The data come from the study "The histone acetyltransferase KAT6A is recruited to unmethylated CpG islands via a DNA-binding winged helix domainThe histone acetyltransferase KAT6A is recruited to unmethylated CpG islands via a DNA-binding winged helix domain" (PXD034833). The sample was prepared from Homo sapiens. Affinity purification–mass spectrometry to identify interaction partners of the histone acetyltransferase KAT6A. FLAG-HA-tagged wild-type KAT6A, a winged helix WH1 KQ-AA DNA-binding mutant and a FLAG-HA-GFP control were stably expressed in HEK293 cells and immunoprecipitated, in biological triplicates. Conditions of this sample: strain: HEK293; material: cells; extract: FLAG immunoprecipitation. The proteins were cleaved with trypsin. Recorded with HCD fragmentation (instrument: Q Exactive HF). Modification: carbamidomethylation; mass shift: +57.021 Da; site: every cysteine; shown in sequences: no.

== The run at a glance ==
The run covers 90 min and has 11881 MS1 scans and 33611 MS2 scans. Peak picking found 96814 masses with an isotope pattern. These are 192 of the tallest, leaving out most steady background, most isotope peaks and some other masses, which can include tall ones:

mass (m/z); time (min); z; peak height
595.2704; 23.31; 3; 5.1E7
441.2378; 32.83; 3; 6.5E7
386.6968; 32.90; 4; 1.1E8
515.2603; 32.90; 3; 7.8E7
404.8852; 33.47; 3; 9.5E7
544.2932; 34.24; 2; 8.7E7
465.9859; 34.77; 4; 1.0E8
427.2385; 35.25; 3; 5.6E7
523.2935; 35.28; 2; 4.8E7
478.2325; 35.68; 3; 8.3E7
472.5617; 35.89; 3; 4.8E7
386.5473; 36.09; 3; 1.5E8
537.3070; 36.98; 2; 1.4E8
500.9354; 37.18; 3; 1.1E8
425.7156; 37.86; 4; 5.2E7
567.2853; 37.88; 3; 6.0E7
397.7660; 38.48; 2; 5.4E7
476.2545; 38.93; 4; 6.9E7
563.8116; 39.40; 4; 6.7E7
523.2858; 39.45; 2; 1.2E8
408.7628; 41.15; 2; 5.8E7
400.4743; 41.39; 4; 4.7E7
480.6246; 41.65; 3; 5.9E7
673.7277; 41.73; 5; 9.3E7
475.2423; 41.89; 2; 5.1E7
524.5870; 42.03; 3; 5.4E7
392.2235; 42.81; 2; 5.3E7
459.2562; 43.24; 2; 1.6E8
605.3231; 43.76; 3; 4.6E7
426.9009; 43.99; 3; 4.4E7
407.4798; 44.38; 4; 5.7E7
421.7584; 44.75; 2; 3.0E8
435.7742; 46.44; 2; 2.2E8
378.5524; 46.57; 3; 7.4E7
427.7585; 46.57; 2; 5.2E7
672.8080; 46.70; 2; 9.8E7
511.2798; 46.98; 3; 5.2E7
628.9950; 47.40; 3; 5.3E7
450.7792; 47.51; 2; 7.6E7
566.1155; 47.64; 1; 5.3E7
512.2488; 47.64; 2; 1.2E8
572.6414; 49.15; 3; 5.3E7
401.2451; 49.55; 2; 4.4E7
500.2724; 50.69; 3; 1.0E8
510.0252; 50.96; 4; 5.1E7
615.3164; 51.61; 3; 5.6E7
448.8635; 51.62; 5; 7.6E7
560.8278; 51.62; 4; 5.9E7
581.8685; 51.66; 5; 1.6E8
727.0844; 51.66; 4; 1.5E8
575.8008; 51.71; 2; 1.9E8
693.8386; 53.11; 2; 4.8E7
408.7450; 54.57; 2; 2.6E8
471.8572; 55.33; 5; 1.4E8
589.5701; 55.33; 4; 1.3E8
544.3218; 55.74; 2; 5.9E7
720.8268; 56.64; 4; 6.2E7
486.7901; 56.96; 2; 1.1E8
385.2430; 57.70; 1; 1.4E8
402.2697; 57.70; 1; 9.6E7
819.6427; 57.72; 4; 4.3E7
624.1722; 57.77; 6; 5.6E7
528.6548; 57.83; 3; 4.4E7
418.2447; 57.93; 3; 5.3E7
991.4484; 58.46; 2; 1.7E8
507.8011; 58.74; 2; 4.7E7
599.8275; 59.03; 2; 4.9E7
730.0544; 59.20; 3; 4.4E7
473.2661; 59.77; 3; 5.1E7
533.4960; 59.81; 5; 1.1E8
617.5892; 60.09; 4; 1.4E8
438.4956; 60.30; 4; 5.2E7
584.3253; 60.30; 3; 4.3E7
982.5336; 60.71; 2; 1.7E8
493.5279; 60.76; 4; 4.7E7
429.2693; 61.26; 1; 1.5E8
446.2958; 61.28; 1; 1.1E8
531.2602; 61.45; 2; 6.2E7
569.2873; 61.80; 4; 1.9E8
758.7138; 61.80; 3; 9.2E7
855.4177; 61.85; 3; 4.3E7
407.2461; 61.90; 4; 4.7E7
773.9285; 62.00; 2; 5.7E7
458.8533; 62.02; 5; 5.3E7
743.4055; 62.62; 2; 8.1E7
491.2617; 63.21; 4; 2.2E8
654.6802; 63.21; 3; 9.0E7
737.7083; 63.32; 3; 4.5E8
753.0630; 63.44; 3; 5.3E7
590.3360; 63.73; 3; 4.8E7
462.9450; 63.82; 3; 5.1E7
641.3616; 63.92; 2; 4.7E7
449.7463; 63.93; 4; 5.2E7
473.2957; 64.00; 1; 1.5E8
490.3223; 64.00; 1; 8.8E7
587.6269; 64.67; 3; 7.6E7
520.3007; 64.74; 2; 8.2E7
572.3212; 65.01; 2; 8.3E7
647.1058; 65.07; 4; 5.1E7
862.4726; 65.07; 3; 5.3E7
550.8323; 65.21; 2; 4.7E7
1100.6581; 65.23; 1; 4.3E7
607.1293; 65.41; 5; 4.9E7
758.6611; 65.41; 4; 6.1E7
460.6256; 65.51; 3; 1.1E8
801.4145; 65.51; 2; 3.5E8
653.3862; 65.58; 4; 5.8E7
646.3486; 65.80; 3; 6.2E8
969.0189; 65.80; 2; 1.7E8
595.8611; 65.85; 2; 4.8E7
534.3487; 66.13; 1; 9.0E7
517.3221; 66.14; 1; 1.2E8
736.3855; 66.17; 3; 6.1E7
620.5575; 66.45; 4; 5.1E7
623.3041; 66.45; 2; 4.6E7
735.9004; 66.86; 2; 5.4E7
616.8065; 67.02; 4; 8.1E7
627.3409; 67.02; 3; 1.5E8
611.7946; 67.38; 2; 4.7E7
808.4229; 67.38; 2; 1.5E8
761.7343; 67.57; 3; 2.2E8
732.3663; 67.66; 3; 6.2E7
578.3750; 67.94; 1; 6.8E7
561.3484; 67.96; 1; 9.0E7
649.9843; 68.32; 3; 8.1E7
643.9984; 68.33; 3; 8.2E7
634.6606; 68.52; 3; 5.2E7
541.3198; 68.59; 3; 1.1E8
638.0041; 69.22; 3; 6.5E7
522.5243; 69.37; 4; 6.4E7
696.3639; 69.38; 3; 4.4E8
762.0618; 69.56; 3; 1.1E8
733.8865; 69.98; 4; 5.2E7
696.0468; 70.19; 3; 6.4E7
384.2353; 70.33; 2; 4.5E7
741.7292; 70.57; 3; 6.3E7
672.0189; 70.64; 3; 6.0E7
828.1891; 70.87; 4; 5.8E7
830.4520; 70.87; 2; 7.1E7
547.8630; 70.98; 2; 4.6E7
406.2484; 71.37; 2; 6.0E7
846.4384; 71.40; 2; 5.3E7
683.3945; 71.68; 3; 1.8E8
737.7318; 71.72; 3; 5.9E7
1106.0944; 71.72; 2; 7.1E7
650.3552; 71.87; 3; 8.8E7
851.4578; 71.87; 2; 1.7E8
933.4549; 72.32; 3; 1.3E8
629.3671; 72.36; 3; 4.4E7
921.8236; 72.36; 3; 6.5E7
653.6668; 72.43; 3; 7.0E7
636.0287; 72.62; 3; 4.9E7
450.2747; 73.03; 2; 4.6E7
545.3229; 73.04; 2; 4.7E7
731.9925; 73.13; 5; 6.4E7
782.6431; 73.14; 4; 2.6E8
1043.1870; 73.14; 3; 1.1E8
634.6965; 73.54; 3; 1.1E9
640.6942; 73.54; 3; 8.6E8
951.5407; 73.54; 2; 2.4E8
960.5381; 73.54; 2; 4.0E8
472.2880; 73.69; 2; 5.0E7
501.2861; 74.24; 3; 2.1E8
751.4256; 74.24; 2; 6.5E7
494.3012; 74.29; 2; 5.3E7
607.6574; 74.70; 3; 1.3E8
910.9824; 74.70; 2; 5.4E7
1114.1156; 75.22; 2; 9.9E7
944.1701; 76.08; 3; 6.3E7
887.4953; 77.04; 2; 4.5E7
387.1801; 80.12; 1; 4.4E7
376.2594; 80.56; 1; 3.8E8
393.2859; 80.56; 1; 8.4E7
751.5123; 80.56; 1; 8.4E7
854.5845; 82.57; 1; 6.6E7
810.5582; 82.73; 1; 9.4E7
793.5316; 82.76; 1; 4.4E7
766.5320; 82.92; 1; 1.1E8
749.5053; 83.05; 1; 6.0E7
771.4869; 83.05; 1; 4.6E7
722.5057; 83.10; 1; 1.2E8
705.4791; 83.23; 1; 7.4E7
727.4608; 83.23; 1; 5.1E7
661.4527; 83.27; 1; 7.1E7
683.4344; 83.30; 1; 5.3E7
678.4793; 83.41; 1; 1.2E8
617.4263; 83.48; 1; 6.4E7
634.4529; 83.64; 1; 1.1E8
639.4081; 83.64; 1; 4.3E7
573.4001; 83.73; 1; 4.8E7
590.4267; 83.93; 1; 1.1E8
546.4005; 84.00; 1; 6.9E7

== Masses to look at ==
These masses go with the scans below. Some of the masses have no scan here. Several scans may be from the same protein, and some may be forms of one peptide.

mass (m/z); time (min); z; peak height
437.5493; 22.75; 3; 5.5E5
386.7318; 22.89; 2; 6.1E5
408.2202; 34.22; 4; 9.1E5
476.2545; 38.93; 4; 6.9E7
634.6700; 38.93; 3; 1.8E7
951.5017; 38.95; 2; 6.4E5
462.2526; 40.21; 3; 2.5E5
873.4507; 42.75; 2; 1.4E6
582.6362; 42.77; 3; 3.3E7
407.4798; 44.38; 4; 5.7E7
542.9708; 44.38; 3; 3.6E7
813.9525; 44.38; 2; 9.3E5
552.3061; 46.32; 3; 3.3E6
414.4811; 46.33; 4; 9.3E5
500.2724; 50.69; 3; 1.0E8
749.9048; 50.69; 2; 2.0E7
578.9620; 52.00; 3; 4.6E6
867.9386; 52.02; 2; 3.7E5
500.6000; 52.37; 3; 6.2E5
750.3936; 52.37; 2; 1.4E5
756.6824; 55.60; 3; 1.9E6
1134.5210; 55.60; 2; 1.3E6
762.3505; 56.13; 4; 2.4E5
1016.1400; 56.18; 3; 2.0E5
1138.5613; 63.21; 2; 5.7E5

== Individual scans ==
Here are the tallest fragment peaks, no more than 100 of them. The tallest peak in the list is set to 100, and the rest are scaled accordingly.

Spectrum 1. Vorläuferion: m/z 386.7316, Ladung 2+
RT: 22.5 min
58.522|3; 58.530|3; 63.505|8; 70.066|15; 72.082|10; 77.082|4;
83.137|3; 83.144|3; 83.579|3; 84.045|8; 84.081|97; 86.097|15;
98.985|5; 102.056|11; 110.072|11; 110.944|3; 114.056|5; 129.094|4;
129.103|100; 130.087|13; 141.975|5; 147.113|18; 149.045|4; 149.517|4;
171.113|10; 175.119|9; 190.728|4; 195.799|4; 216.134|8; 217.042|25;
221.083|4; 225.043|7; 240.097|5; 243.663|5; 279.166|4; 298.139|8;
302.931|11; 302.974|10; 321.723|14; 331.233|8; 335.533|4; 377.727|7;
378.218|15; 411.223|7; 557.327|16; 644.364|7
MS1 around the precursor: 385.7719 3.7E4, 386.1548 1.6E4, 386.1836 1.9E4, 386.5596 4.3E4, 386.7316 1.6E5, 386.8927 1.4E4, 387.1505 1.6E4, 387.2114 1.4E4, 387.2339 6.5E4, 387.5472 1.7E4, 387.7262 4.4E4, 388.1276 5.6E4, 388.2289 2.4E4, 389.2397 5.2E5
Sequence: KSPEALK
ID confidence: 0.95
Protein: Histone acetyltransferase KAT6A (KAT6A, Q92794)
Matched peaks: immonium P = 70.066; immonium E-H2O = 84.045; immonium K-NH3 = 84.081; immonium L/I = 86.097; immonium E = 102.056; y1-H2O = 129.103; y1-NH3 = 130.087; y1 = 147.113; b2 = 216.134; y5++ = 279.166; internal PEA = 298.139; y3 = 331.233; parent-H2O++ = 377.727; parent-NH3++ = 378.218; internal PEAL = 411.223; y5 = 557.327; y6 = 644.364

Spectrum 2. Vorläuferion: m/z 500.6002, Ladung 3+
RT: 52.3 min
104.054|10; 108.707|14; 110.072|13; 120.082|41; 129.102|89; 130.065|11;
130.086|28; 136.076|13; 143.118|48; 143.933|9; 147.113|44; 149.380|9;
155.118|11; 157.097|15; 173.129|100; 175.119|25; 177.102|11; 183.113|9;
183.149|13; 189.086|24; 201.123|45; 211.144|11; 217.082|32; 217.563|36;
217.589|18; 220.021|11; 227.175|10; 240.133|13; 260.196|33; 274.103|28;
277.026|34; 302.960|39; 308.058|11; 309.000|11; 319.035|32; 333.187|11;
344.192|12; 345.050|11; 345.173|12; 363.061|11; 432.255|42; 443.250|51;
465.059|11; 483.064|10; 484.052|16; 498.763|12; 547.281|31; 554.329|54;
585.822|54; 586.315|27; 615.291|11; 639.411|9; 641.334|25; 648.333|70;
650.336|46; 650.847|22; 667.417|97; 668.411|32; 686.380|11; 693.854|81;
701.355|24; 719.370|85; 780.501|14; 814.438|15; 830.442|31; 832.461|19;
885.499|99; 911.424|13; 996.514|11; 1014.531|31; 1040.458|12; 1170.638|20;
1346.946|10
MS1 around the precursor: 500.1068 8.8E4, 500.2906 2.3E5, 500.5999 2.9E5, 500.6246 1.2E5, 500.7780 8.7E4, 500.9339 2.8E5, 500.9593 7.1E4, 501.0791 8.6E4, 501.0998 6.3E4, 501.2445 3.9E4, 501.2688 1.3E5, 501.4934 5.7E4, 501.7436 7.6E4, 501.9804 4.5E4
Sequence: LSEGVEPWRGQ(deam)LK
ID confidence: 0.95
Protein: Histone acetyltransferase KAT6A (KAT6A, Q92794)
Matched peaks: y1-H2O = 129.102; y1-NH3 = 130.086; y1 = 147.113; a2 = 173.129; b2-H2O = 183.113; b2 = 201.123; y2 = 260.196; internal SEG = 274.103; y7++ = 443.250; y8-H2O++ = 498.763; b10-H2O++ = 547.281; y10++ = 585.822; b6 = 615.291; y11-H2O++ = 641.334; y11++ = 650.336; y12++ = 693.854; y7 = 885.499; y8-H2O = 996.514; y8 = 1014.531; y10 = 1170.638

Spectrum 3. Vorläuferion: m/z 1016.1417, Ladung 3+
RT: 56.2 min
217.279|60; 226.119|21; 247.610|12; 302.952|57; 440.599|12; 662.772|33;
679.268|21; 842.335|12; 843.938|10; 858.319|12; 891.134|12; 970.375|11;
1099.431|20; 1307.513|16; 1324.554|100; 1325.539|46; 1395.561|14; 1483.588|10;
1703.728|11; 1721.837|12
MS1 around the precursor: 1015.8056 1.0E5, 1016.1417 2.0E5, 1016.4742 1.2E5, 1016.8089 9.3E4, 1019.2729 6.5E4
Sequence: FGDKDSKLLLEETSSAPQEQYGECGEK as its M+1 isotope
ID confidence: 0.60
Protein: Histone acetyltransferase KAT6A (KAT6A, Q92794), if the peptide is right
Matched peaks: internal PQ = 226.119; y11++ = 662.772; y6 = 679.268; y7 = 842.335; y8 = 970.375; y9 = 1099.431; y11-NH3 = 1307.513; y11 = 1324.554; y12 = 1395.561; b16 = 1721.837

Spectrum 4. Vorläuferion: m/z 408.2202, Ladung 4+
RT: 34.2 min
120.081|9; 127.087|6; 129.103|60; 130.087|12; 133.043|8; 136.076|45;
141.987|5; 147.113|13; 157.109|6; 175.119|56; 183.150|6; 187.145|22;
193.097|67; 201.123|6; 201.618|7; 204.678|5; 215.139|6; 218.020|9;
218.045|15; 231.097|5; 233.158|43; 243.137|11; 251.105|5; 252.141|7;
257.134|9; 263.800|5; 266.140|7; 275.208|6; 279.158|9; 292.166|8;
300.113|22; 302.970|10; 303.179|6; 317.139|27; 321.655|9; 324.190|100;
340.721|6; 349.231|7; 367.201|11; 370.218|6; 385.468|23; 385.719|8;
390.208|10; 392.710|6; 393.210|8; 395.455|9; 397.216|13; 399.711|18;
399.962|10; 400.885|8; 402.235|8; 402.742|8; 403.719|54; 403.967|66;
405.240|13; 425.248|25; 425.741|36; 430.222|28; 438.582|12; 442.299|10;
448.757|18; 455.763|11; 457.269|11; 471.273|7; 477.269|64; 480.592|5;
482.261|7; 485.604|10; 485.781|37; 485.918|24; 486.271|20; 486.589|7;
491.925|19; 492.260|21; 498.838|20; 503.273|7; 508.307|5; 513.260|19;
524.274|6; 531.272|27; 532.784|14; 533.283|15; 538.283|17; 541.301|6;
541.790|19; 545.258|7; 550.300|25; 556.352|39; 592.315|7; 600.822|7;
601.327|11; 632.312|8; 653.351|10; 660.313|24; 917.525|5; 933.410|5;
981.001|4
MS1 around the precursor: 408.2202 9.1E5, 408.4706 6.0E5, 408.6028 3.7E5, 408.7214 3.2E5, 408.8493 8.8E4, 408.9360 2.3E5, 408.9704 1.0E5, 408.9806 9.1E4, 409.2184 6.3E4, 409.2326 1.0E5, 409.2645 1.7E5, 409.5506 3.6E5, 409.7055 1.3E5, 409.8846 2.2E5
Sequence: CRLTEGSERLPRR
ID confidence: 0.99
Protein: Histone acetyltransferase KAT6A (KAT6A, Q92794)
Matched peaks: a1 = 133.043; y1-H2O = 157.109; y1 = 175.119; internal LT-CO = 187.145; internal LT = 215.139; internal TE = 231.097; y5+++ = 233.158; b4-H2O++ = 257.134; b4++ = 266.140; b2-NH3 = 300.113; b2 = 317.139; b5-H2O++ = 321.655; y8+++ = 324.190; y5-NH3++ = 340.721; y5++ = 349.231; y9+++ = 367.201; y10+++ = 400.885; a3 = 402.235; parent-H2O++++ = 403.719; parent-NH3++++ = 403.967; y6-NH3++ = 405.240; b3 = 430.222; y11+++ = 438.582; y7-NH3++ = 448.757; y7++ = 457.269; y8-NH3++ = 477.269; y8++ = 485.781; b12+++ = 485.918; a4 = 503.273; b4-H2O = 513.260; b4 = 531.272; y9-H2O++ = 541.301; y9-NH3++ = 541.790; b9++ = 545.258; y9++ = 550.300; y10-NH3++ = 592.315; y10++ = 600.822; b5 = 660.313; b8 = 933.410

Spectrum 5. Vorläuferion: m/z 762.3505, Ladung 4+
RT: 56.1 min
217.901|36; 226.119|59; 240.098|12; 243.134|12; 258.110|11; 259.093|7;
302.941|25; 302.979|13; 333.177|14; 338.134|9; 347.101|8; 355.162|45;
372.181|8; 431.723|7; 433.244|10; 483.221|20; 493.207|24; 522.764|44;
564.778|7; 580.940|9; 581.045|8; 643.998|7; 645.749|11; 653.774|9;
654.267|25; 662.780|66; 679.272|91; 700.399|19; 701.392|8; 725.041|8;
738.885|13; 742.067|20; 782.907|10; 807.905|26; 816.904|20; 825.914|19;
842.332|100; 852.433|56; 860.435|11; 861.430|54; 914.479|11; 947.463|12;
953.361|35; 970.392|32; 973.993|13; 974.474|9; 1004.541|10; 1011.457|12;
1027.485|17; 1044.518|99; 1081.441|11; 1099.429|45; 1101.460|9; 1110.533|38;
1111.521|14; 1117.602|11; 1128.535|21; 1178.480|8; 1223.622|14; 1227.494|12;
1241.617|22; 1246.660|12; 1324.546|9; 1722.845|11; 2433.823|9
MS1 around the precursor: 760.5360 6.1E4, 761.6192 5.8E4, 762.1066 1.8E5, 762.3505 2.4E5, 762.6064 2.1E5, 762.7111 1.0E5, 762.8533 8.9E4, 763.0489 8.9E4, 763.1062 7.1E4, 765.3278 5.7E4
Sequence: FGDKDSKLLLEETSSAPQEQYGECGEK as its M+1 isotope
ID confidence: 0.90
Protein: Histone acetyltransferase KAT6A (KAT6A, Q92794)
Matched peaks: internal PQ = 226.119; internal QE-H2O = 240.098; internal LE = 243.134; internal QE = 258.110; internal EE = 259.093; y3 = 333.177; internal GEC = 347.101; internal PQE = 355.162; internal PQEQ = 483.221; y4 = 493.207; y11-H2O++ = 653.774; y11-NH3++ = 654.267; y11++ = 662.780; y6 = 679.272; b13++ = 738.885; b15-H2O++ = 816.904; b15++ = 825.914; y7 = 842.332; b16-H2O++ = 852.433; b16++ = 861.430; y8-NH3 = 953.361; y8 = 970.392; b18++ = 973.993; b9 = 1004.541; y9-H2O = 1081.441; y9 = 1099.429; y10 = 1227.494; b11 = 1246.660; y11 = 1324.546

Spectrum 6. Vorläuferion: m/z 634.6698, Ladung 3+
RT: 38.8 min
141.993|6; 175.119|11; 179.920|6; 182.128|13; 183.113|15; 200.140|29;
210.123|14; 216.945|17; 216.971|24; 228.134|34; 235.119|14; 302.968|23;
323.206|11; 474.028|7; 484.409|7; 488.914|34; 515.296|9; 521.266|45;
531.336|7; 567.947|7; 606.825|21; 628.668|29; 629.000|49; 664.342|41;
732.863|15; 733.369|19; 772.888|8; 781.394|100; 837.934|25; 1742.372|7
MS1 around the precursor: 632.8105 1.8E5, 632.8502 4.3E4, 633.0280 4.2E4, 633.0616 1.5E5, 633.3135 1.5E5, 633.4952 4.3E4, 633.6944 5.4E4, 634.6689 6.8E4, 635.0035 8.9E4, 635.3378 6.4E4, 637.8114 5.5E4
Sequence: QVLPHDSLPANSQPSRR
ID confidence: 0.90
Protein: Histone acetyltransferase KAT6A (KAT6A, Q92794)
Matched peaks: y1 = 175.119; a2 = 200.140; b2-H2O = 210.123; b2 = 228.134; internal PH = 235.119; b3-H2O = 323.206; y4 = 515.296; b10-NH3++ = 521.266; y11++ = 606.825; parent-H2O+++ = 628.668; parent-NH3+++ = 629.000; y12++ = 664.342; y13++ = 732.863; y13++ iso1 = 733.369; y14-NH3++ = 772.888; y14++ = 781.394; y15++ = 837.934

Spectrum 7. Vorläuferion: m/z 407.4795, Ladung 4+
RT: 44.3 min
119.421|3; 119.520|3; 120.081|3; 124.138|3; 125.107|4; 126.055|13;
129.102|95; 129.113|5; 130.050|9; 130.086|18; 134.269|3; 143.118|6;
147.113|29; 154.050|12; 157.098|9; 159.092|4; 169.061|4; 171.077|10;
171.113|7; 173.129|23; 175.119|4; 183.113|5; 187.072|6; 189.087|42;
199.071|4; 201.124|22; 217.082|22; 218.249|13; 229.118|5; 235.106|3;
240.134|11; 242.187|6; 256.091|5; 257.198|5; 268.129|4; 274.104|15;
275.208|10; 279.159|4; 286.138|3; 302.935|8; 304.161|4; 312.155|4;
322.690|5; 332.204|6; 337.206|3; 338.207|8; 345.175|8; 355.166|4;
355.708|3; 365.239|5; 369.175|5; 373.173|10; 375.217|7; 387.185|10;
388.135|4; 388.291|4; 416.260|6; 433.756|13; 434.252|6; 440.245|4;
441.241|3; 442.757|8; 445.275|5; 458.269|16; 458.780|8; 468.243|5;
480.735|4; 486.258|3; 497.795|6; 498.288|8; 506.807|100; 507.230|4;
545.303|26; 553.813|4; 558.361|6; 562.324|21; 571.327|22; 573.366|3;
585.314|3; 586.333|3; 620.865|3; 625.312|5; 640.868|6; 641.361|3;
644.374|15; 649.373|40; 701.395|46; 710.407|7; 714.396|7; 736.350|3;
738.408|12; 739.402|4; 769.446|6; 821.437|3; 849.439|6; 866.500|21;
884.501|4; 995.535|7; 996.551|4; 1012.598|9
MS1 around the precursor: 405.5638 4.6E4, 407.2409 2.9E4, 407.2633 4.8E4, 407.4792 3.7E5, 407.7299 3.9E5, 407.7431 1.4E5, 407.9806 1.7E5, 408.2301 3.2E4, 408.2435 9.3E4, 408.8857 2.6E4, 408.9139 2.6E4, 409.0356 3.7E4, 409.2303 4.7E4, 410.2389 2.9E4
Against scan 2, the neutral mass is about 127.11 Da heavier. Recurring here: that scan's b2 and y1. Moved by the same mass, divided by the ion's charge: scan 2's y7 to 1012.598 (y8 here), y7++ to 506.807 (y8++ here), y10++ to 649.373 (y11++ here).
Sequence: LSEGVEPWRGQLKK
ID confidence: 0.99
Protein: Histone acetyltransferase KAT6A (KAT6A, Q92794)
Matched peaks: y1-H2O = 129.102; immonium R = 129.113; y1-NH3 = 130.086; y1 = 147.113; immonium W = 159.092; a2 = 173.129; b2-H2O = 183.113; b2 = 201.124; internal SEG-H2O = 256.091; y2-H2O = 257.198; internal EGV-H2O = 268.129; internal SEG = 274.104; y2 = 275.208; internal EGV = 286.138; b3-H2O = 312.155; y8+++ = 338.207; y6++ = 365.239; b4-H2O = 369.175; internal SEGV = 373.173; b4 = 387.185; y3 = 388.291; b5-H2O = 468.243; b5 = 486.258; y8-NH3++ = 498.288; y8++ = 506.807; y9-H2O++ = 562.324; y9++ = 571.327; y5 = 573.366; y10++ = 620.865; y11-NH3++ = 640.868; y11++ = 649.373; internal PWRGQL = 738.408; y8 = 1012.598

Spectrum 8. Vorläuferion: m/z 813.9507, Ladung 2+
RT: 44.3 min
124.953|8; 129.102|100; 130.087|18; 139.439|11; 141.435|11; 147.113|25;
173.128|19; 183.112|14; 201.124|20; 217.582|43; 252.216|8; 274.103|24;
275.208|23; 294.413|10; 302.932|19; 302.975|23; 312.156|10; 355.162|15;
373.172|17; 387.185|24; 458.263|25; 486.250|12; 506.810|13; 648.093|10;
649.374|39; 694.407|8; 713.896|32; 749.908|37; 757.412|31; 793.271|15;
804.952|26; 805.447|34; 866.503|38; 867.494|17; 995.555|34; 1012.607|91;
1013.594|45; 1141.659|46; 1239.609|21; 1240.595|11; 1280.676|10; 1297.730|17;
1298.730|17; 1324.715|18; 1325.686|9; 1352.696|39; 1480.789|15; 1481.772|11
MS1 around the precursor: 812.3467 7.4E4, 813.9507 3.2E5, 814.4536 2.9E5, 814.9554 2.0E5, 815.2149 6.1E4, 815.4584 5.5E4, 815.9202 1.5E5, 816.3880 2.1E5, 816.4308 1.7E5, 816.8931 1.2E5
Same neutral mass as scan 7, at another charge and at about the same time. Recurring here: scan 7's b2, b4, b5, y1, y2, y8, y8++ and y11++.
Sequence: LSEGVEPWRGQLKK
ID confidence: 0.99
Protein: Histone acetyltransferase KAT6A (KAT6A, Q92794)
Matched peaks: y1-H2O = 129.102; y1-NH3 = 130.087; y1 = 147.113; a2 = 173.128; b2-H2O = 183.112; b2 = 201.124; internal SEG = 274.103; y2 = 275.208; b3-H2O = 312.156; internal SEGV = 373.172; b4 = 387.185; a5 = 458.263; b5 = 486.250; y8++ = 506.810; y11++ = 649.374; y12++ = 713.896; y13++ = 757.412; parent-H2O++ = 804.952; parent-NH3++ = 805.447; y8 = 1012.607; y9 = 1141.659; b11 = 1239.609; y11 = 1297.730; y11 iso1 = 1298.730; b12 = 1352.696; b13 = 1480.789

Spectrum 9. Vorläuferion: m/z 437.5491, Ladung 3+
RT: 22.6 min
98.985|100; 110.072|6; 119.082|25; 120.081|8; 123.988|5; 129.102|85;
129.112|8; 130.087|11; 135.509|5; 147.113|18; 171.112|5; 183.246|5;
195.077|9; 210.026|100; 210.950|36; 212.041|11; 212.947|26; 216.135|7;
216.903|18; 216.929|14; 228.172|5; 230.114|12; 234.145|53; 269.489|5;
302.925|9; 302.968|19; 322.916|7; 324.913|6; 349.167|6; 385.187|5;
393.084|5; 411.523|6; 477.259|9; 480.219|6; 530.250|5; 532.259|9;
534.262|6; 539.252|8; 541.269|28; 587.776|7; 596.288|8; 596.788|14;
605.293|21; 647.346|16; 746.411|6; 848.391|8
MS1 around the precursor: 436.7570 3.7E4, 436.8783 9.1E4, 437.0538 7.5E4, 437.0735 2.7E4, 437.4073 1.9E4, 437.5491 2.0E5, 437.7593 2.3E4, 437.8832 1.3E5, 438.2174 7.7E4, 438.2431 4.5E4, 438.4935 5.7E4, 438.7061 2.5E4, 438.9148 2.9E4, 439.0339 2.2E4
Sequence: TQERFGDKDSK
ID confidence: 0.99
Protein: Histone acetyltransferase KAT6A (KAT6A, Q92794)
Matched peaks: immonium F = 120.081; y1-H2O = 129.102; immonium R = 129.112; y1-NH3 = 130.087; y1 = 147.113; y2-H2O = 216.135; b2 = 230.114; y2 = 234.145; b9-H2O++ = 530.250; y9-H2O++ = 532.259; b9++ = 539.252; y9++ = 541.269; y10-H2O++ = 596.288; y10-NH3++ = 596.788; y10++ = 605.293

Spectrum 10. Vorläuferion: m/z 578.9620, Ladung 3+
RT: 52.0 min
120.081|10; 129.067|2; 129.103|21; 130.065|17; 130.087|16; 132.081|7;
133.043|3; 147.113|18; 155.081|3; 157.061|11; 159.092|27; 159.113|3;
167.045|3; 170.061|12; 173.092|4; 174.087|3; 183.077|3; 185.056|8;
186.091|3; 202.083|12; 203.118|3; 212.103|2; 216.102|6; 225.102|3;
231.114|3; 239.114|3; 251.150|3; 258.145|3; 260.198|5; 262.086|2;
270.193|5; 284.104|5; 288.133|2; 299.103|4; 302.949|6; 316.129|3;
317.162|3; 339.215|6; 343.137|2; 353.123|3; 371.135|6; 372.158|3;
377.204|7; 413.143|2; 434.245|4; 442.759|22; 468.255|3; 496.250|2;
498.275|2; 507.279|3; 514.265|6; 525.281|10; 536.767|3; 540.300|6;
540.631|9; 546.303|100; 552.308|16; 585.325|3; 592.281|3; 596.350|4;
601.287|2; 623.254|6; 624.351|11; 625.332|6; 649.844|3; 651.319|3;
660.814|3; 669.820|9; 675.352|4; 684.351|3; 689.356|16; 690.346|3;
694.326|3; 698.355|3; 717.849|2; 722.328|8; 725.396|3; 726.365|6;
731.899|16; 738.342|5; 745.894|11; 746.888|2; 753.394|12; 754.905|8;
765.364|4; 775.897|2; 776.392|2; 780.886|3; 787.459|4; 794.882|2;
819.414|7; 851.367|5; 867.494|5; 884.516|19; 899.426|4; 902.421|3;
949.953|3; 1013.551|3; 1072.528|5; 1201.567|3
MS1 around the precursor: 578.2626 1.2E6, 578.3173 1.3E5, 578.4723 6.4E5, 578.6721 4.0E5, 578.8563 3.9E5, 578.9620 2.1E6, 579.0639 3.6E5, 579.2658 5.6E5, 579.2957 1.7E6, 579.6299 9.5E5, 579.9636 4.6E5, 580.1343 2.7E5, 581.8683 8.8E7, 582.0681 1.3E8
Sequence: RLS(ph)EGVEPWRGQLK
ID confidence: 0.99
Protein: Histone acetyltransferase KAT6A (KAT6A, Q92794)
Matched peaks: y1-H2O = 129.103; y1-NH3 = 130.087; y1 = 147.113; immonium W = 159.092; y2 = 260.198; b2 = 270.193; b3-H3PO4 = 339.215; b7-H3PO4++ = 377.204; y7-NH3++ = 434.245; y7++ = 442.759; b4-H3PO4 = 468.255; y8-H2O++ = 498.275; y8++ = 507.279; b5-H3PO4 = 525.281; parent-H3PO4+++ = 546.303; y10++ = 585.325; b5 = 623.254; b6-H3PO4 = 624.351; b11-H3PO4++ = 625.332; y11++ = 649.844; y12-H3PO4++ = 684.351; b12-H3PO4++ = 689.356; a6 = 694.326; b6 = 722.328; b12++ = 738.342; b13-H3PO4++ = 745.894; b7-H3PO4 = 753.394; y13-H2O++ = 780.886; y6 = 787.459; b13++ = 794.882; b7 = 851.367; y7-NH3 = 867.494; y7 = 884.516; y8 = 1013.551

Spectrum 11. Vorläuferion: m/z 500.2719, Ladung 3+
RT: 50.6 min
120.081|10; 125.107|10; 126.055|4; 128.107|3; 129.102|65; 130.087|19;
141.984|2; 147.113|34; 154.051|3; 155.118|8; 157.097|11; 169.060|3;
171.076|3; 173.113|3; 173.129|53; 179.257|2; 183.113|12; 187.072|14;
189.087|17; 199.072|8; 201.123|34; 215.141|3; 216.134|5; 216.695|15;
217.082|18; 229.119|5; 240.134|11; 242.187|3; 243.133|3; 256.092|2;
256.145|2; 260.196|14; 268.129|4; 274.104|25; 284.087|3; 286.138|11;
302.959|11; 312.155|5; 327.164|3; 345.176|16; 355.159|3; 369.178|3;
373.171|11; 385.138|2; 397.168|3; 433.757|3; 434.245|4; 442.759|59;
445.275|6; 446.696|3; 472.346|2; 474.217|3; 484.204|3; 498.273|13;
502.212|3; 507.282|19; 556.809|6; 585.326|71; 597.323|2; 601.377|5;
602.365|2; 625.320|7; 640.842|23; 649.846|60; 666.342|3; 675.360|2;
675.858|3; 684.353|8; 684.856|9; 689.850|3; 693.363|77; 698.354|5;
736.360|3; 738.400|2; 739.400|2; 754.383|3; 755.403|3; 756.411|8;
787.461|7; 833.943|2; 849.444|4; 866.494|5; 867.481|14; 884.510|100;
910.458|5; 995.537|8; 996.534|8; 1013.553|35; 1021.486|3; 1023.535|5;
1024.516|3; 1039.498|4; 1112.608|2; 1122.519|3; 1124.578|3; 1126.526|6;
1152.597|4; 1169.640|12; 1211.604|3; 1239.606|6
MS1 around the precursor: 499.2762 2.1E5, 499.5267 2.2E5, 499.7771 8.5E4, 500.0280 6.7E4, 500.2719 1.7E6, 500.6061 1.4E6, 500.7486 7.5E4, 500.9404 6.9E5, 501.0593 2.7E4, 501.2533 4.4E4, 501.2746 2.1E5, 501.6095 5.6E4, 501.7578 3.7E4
Relative to scan 2, the neutral mass is about 0.98 Da lighter. Shared peaks include scan 2's b2, y1 and y2. Moved by the same mass, divided by the ion's charge: scan 2's y7 to 884.510, y7++ to 442.759, y8 to 1013.553, y10 to 1169.640, y10++ to 585.326.
Sequence: LSEGVEPWRGQLK
ID confidence: 0.99
Protein: Histone acetyltransferase KAT6A (KAT6A, Q92794)
Matched peaks: y1-H2O = 129.102; y1-NH3 = 130.087; y1 = 147.113; internal GV = 157.097; internal EG-H2O = 169.060; a2 = 173.129; b2-H2O = 183.113; internal EG = 187.072; internal SE-CO = 189.087; internal SE-H2O = 199.072; b2 = 201.123; internal SE = 217.082; internal VE = 229.119; y2-H2O = 242.187; internal SEG-H2O = 256.092; y2 = 260.196; internal EGV-H2O = 268.129; internal SEG = 274.104; internal EGV = 286.138; b3-H2O = 312.155; b4-H2O = 369.178; internal SEGV = 373.171; y7-NH3++ = 434.245; y7++ = 442.759; y4 = 445.275; y8-H2O++ = 498.273; y8++ = 507.282; y9++ = 556.809; y10++ = 585.326; y5 = 601.377; internal PWRGQ = 625.320; y11-H2O++ = 640.842; y11++ = 649.846; y12-H2O++ = 684.353; y12-NH3++ = 684.856; y12++ = 693.363; internal PWRGQL = 738.400; y6 = 787.461; y7-NH3 = 867.481; y7 = 884.510; y8-H2O = 995.537; y8-NH3 = 996.534; y8 = 1013.553; y9 = 1112.608; y10 = 1169.640; b11 = 1239.606

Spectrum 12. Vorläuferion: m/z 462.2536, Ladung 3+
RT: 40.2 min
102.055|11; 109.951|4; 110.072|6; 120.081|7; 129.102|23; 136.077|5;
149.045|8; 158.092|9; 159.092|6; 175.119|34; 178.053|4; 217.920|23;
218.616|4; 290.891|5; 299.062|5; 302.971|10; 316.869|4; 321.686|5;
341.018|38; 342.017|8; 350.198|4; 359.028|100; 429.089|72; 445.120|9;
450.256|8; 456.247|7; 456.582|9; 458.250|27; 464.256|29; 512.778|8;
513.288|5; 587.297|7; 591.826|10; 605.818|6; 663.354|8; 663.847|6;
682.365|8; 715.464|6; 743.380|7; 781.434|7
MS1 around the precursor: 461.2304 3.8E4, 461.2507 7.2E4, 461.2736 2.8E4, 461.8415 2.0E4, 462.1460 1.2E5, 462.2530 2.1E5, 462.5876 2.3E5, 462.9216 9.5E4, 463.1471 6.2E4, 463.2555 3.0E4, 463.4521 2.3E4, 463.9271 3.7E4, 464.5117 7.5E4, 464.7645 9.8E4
Sequence: RRLSEGVEPWR
ID confidence: 0.99
Protein: Histone acetyltransferase KAT6A (KAT6A, Q92794)
Matched peaks: immonium E = 102.055; y1-NH3 = 158.092; immonium W = 159.092; y1 = 175.119; b5++ = 321.686; b6++ = 350.198; parent-H2O+++ = 456.247; parent-H2O+++ iso1 = 456.582; y3 = 458.250; b8++ = 464.256; b9++ = 512.778; y4 = 587.297; b10++ = 605.818; b6-NH3 = 682.365; y6 = 743.380; b7-NH3 = 781.434

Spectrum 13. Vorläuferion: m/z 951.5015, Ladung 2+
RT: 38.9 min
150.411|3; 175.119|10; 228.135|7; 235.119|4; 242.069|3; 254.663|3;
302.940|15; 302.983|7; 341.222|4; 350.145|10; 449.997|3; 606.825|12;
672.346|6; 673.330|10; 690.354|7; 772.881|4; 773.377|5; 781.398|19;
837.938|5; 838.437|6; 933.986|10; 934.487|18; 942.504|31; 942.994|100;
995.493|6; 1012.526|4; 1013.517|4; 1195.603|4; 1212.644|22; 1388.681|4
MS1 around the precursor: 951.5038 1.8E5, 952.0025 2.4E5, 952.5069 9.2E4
Same neutral mass as scan 6, at another charge and at about the same time. The peaks in common include that scan's b2, y1, y11++, y14++ and y15++.
Sequence: QVLPHDSLPANSQPSRR
ID confidence: 0.90
Protein: Histone acetyltransferase KAT6A (KAT6A, Q92794)
Matched peaks: y1 = 175.119; b2 = 228.135; internal PH = 235.119; b3 = 341.222; internal PHD = 350.145; y11++ = 606.825; b6-H2O = 672.346; b6-NH3 = 673.330; b6 = 690.354; y14-NH3++ = 772.881; y14-NH3++ iso1 = 773.377; y14++ = 781.398; y15++ = 837.938; y15++ iso1 = 838.437; parent-H2O++ = 942.504; parent-NH3++ = 942.994; y9-NH3 = 995.493; y9 = 1012.526; y11-NH3 = 1195.603; y11 = 1212.644

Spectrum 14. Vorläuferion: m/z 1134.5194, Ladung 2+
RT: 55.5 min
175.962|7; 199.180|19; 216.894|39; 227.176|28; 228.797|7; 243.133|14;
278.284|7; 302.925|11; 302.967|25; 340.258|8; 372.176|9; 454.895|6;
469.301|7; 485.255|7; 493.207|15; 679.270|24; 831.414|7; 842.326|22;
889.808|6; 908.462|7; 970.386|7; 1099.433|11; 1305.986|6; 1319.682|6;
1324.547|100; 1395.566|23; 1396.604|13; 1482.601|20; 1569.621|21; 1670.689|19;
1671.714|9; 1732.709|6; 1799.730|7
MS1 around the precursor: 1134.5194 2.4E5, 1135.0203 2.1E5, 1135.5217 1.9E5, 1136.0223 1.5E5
Sequence: LLLEETSSAPQEQYGECGEK
ID confidence: 0.99
Protein: Histone acetyltransferase KAT6A (KAT6A, Q92794)
Matched peaks: a2 = 199.180; b2 = 227.176; internal LE = 243.133; b3 = 340.258; internal LEE = 372.176; b4 = 469.301; internal LLEE = 485.255; y4 = 493.207; y6 = 679.270; y7 = 842.326; y8 = 970.386; y9 = 1099.433; y11 = 1324.547; y12 = 1395.566; y13 = 1482.601; y14 = 1569.621; y15 = 1670.689; y16 = 1799.730

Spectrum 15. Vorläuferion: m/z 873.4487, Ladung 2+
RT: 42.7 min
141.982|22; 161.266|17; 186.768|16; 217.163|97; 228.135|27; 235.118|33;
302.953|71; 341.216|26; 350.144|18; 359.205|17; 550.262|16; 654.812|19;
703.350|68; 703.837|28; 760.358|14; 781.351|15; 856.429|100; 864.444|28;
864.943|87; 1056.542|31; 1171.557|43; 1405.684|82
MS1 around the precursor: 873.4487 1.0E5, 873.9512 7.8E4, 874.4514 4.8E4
Compared with scan 6, this peptide measures about 156.10 Da lighter. The peaks in common include that scan's b2. Moved by the same mass, divided by the ion's charge: scan 6's y13++ to 654.812 (y12++ here), y14++ to 703.350 (y13++ here).
Sequence: QVLPHDSLPANSQPSR
ID confidence: 0.90
Protein: Histone acetyltransferase KAT6A (KAT6A, Q92794)
Matched peaks: b2 = 228.135; internal PH = 235.118; b3 = 341.216; internal PHD = 350.144; y3 = 359.205; internal PHDSL = 550.262; y12++ = 654.812; y13++ = 703.350; b7-NH3 = 760.358; y8 = 856.429; parent-H2O++ = 864.444; parent-NH3++ = 864.943; y10 = 1056.542; y11 = 1171.557; y13 = 1405.684

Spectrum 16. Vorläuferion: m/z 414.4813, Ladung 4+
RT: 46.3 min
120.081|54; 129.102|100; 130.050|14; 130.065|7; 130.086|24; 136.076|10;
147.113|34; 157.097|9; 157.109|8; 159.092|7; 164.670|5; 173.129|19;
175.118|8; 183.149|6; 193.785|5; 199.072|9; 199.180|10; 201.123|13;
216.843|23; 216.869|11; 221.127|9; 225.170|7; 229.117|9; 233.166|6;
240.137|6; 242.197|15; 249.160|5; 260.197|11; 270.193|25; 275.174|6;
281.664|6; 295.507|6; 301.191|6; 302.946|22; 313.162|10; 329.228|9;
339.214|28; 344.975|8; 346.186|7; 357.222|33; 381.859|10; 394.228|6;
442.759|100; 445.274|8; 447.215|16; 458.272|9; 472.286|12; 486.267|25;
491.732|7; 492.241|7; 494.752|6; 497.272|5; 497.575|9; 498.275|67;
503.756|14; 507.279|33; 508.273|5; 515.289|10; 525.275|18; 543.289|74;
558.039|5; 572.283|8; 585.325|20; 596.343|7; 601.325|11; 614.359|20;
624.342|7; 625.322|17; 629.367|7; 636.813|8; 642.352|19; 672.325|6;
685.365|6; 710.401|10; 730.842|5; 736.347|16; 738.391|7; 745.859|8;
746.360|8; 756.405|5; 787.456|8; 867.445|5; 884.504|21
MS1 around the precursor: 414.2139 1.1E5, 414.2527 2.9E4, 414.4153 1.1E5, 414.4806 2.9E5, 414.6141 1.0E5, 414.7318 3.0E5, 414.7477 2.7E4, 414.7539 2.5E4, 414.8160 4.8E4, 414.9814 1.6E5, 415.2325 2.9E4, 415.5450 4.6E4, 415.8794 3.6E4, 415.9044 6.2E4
Against scan 10, the neutral mass is about 79.97 Da lighter. Recurring here: that scan's b2, y1, y2, y6, y7, y7++, y8++ and y10++. Shifted by that mass: scan 10's b5 to 543.289, b6 to 642.352.
Sequence: RLSEGVEPWRGQLK
ID confidence: 0.99
Protein: Histone acetyltransferase KAT6A (KAT6A, Q92794)
Matched peaks: y1-H2O = 129.102; y1-NH3 = 130.086; y1 = 147.113; internal GV = 157.097; immonium W = 159.092; internal LS-CO = 173.129; internal LS = 201.123; internal VE = 229.117; a2 = 242.197; y2 = 260.197; b2 = 270.193; y7+++ = 295.507; y5++ = 301.191; a3 = 329.228; b3-H2O = 339.214; b3 = 357.222; y6++ = 394.228; y7++ = 442.759; y4 = 445.274; a4 = 458.272; b4 = 486.267; y8-H2O++ = 498.275; y8++ = 507.279; a5 = 515.289; b5-H2O = 525.275; b5 = 543.289; y10++ = 585.325; a6 = 614.359; b6-H2O = 624.342; b6-NH3 = 625.322; b6 = 642.352; y6 = 787.456; y7 = 884.504

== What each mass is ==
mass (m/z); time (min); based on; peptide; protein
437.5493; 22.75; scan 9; TQERFGDKDSK; KAT6A
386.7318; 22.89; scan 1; KSPEALK; KAT6A
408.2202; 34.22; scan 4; CRLTEGSERLPRR; KAT6A
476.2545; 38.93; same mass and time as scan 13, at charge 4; QVLPHDSLPANSQPSRR; KAT6A
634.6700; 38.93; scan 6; QVLPHDSLPANSQPSRR; KAT6A
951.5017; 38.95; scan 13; QVLPHDSLPANSQPSRR; KAT6A
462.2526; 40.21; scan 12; RRLSEGVEPWR; KAT6A
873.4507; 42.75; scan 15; QVLPHDSLPANSQPSR; KAT6A
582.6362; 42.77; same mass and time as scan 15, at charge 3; QVLPHDSLPANSQPSR; KAT6A
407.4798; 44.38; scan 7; LSEGVEPWRGQLKK; KAT6A
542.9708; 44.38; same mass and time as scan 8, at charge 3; LSEGVEPWRGQLKK; KAT6A
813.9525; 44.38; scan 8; LSEGVEPWRGQLKK; KAT6A
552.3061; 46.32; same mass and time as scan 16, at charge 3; RLSEGVEPWRGQLK; KAT6A
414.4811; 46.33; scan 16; RLSEGVEPWRGQLK; KAT6A
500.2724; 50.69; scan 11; LSEGVEPWRGQLK; KAT6A
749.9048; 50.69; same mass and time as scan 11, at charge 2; LSEGVEPWRGQLK; KAT6A
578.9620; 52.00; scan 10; RLS(ph)EGVEPWRGQLK; KAT6A
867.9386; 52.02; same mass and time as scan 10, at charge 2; RLS(ph)EGVEPWRGQLK; KAT6A
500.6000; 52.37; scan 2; LSEGVEPWRGQ(deam)LK; KAT6A
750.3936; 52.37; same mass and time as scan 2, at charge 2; LSEGVEPWRGQ(deam)LK; KAT6A
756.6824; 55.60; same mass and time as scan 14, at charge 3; LLLEETSSAPQEQYGECGEK; KAT6A
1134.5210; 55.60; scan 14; LLLEETSSAPQEQYGECGEK; KAT6A
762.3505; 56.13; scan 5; FGDKDSKLLLEETSSAPQEQYGECGEK as its M+1 isotope; KAT6A
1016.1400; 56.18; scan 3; FGDKDSKLLLEETSSAPQEQYGECGEK as its M+1 isotope (uncertain); KAT6A, if the peptide is right
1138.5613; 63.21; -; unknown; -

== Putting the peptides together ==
- Scans 1, 2, 4, 5, 6, 7, 8, 9, 10, 11, 12, 13, 14, 15 and 16: 11 peptides of Histone acetyltransferase KAT6A (KAT6A, Q92794). These scans cover residues 849-865, 875-905 and 938-972 of its 2004 residues. Scan 3 may belong here too.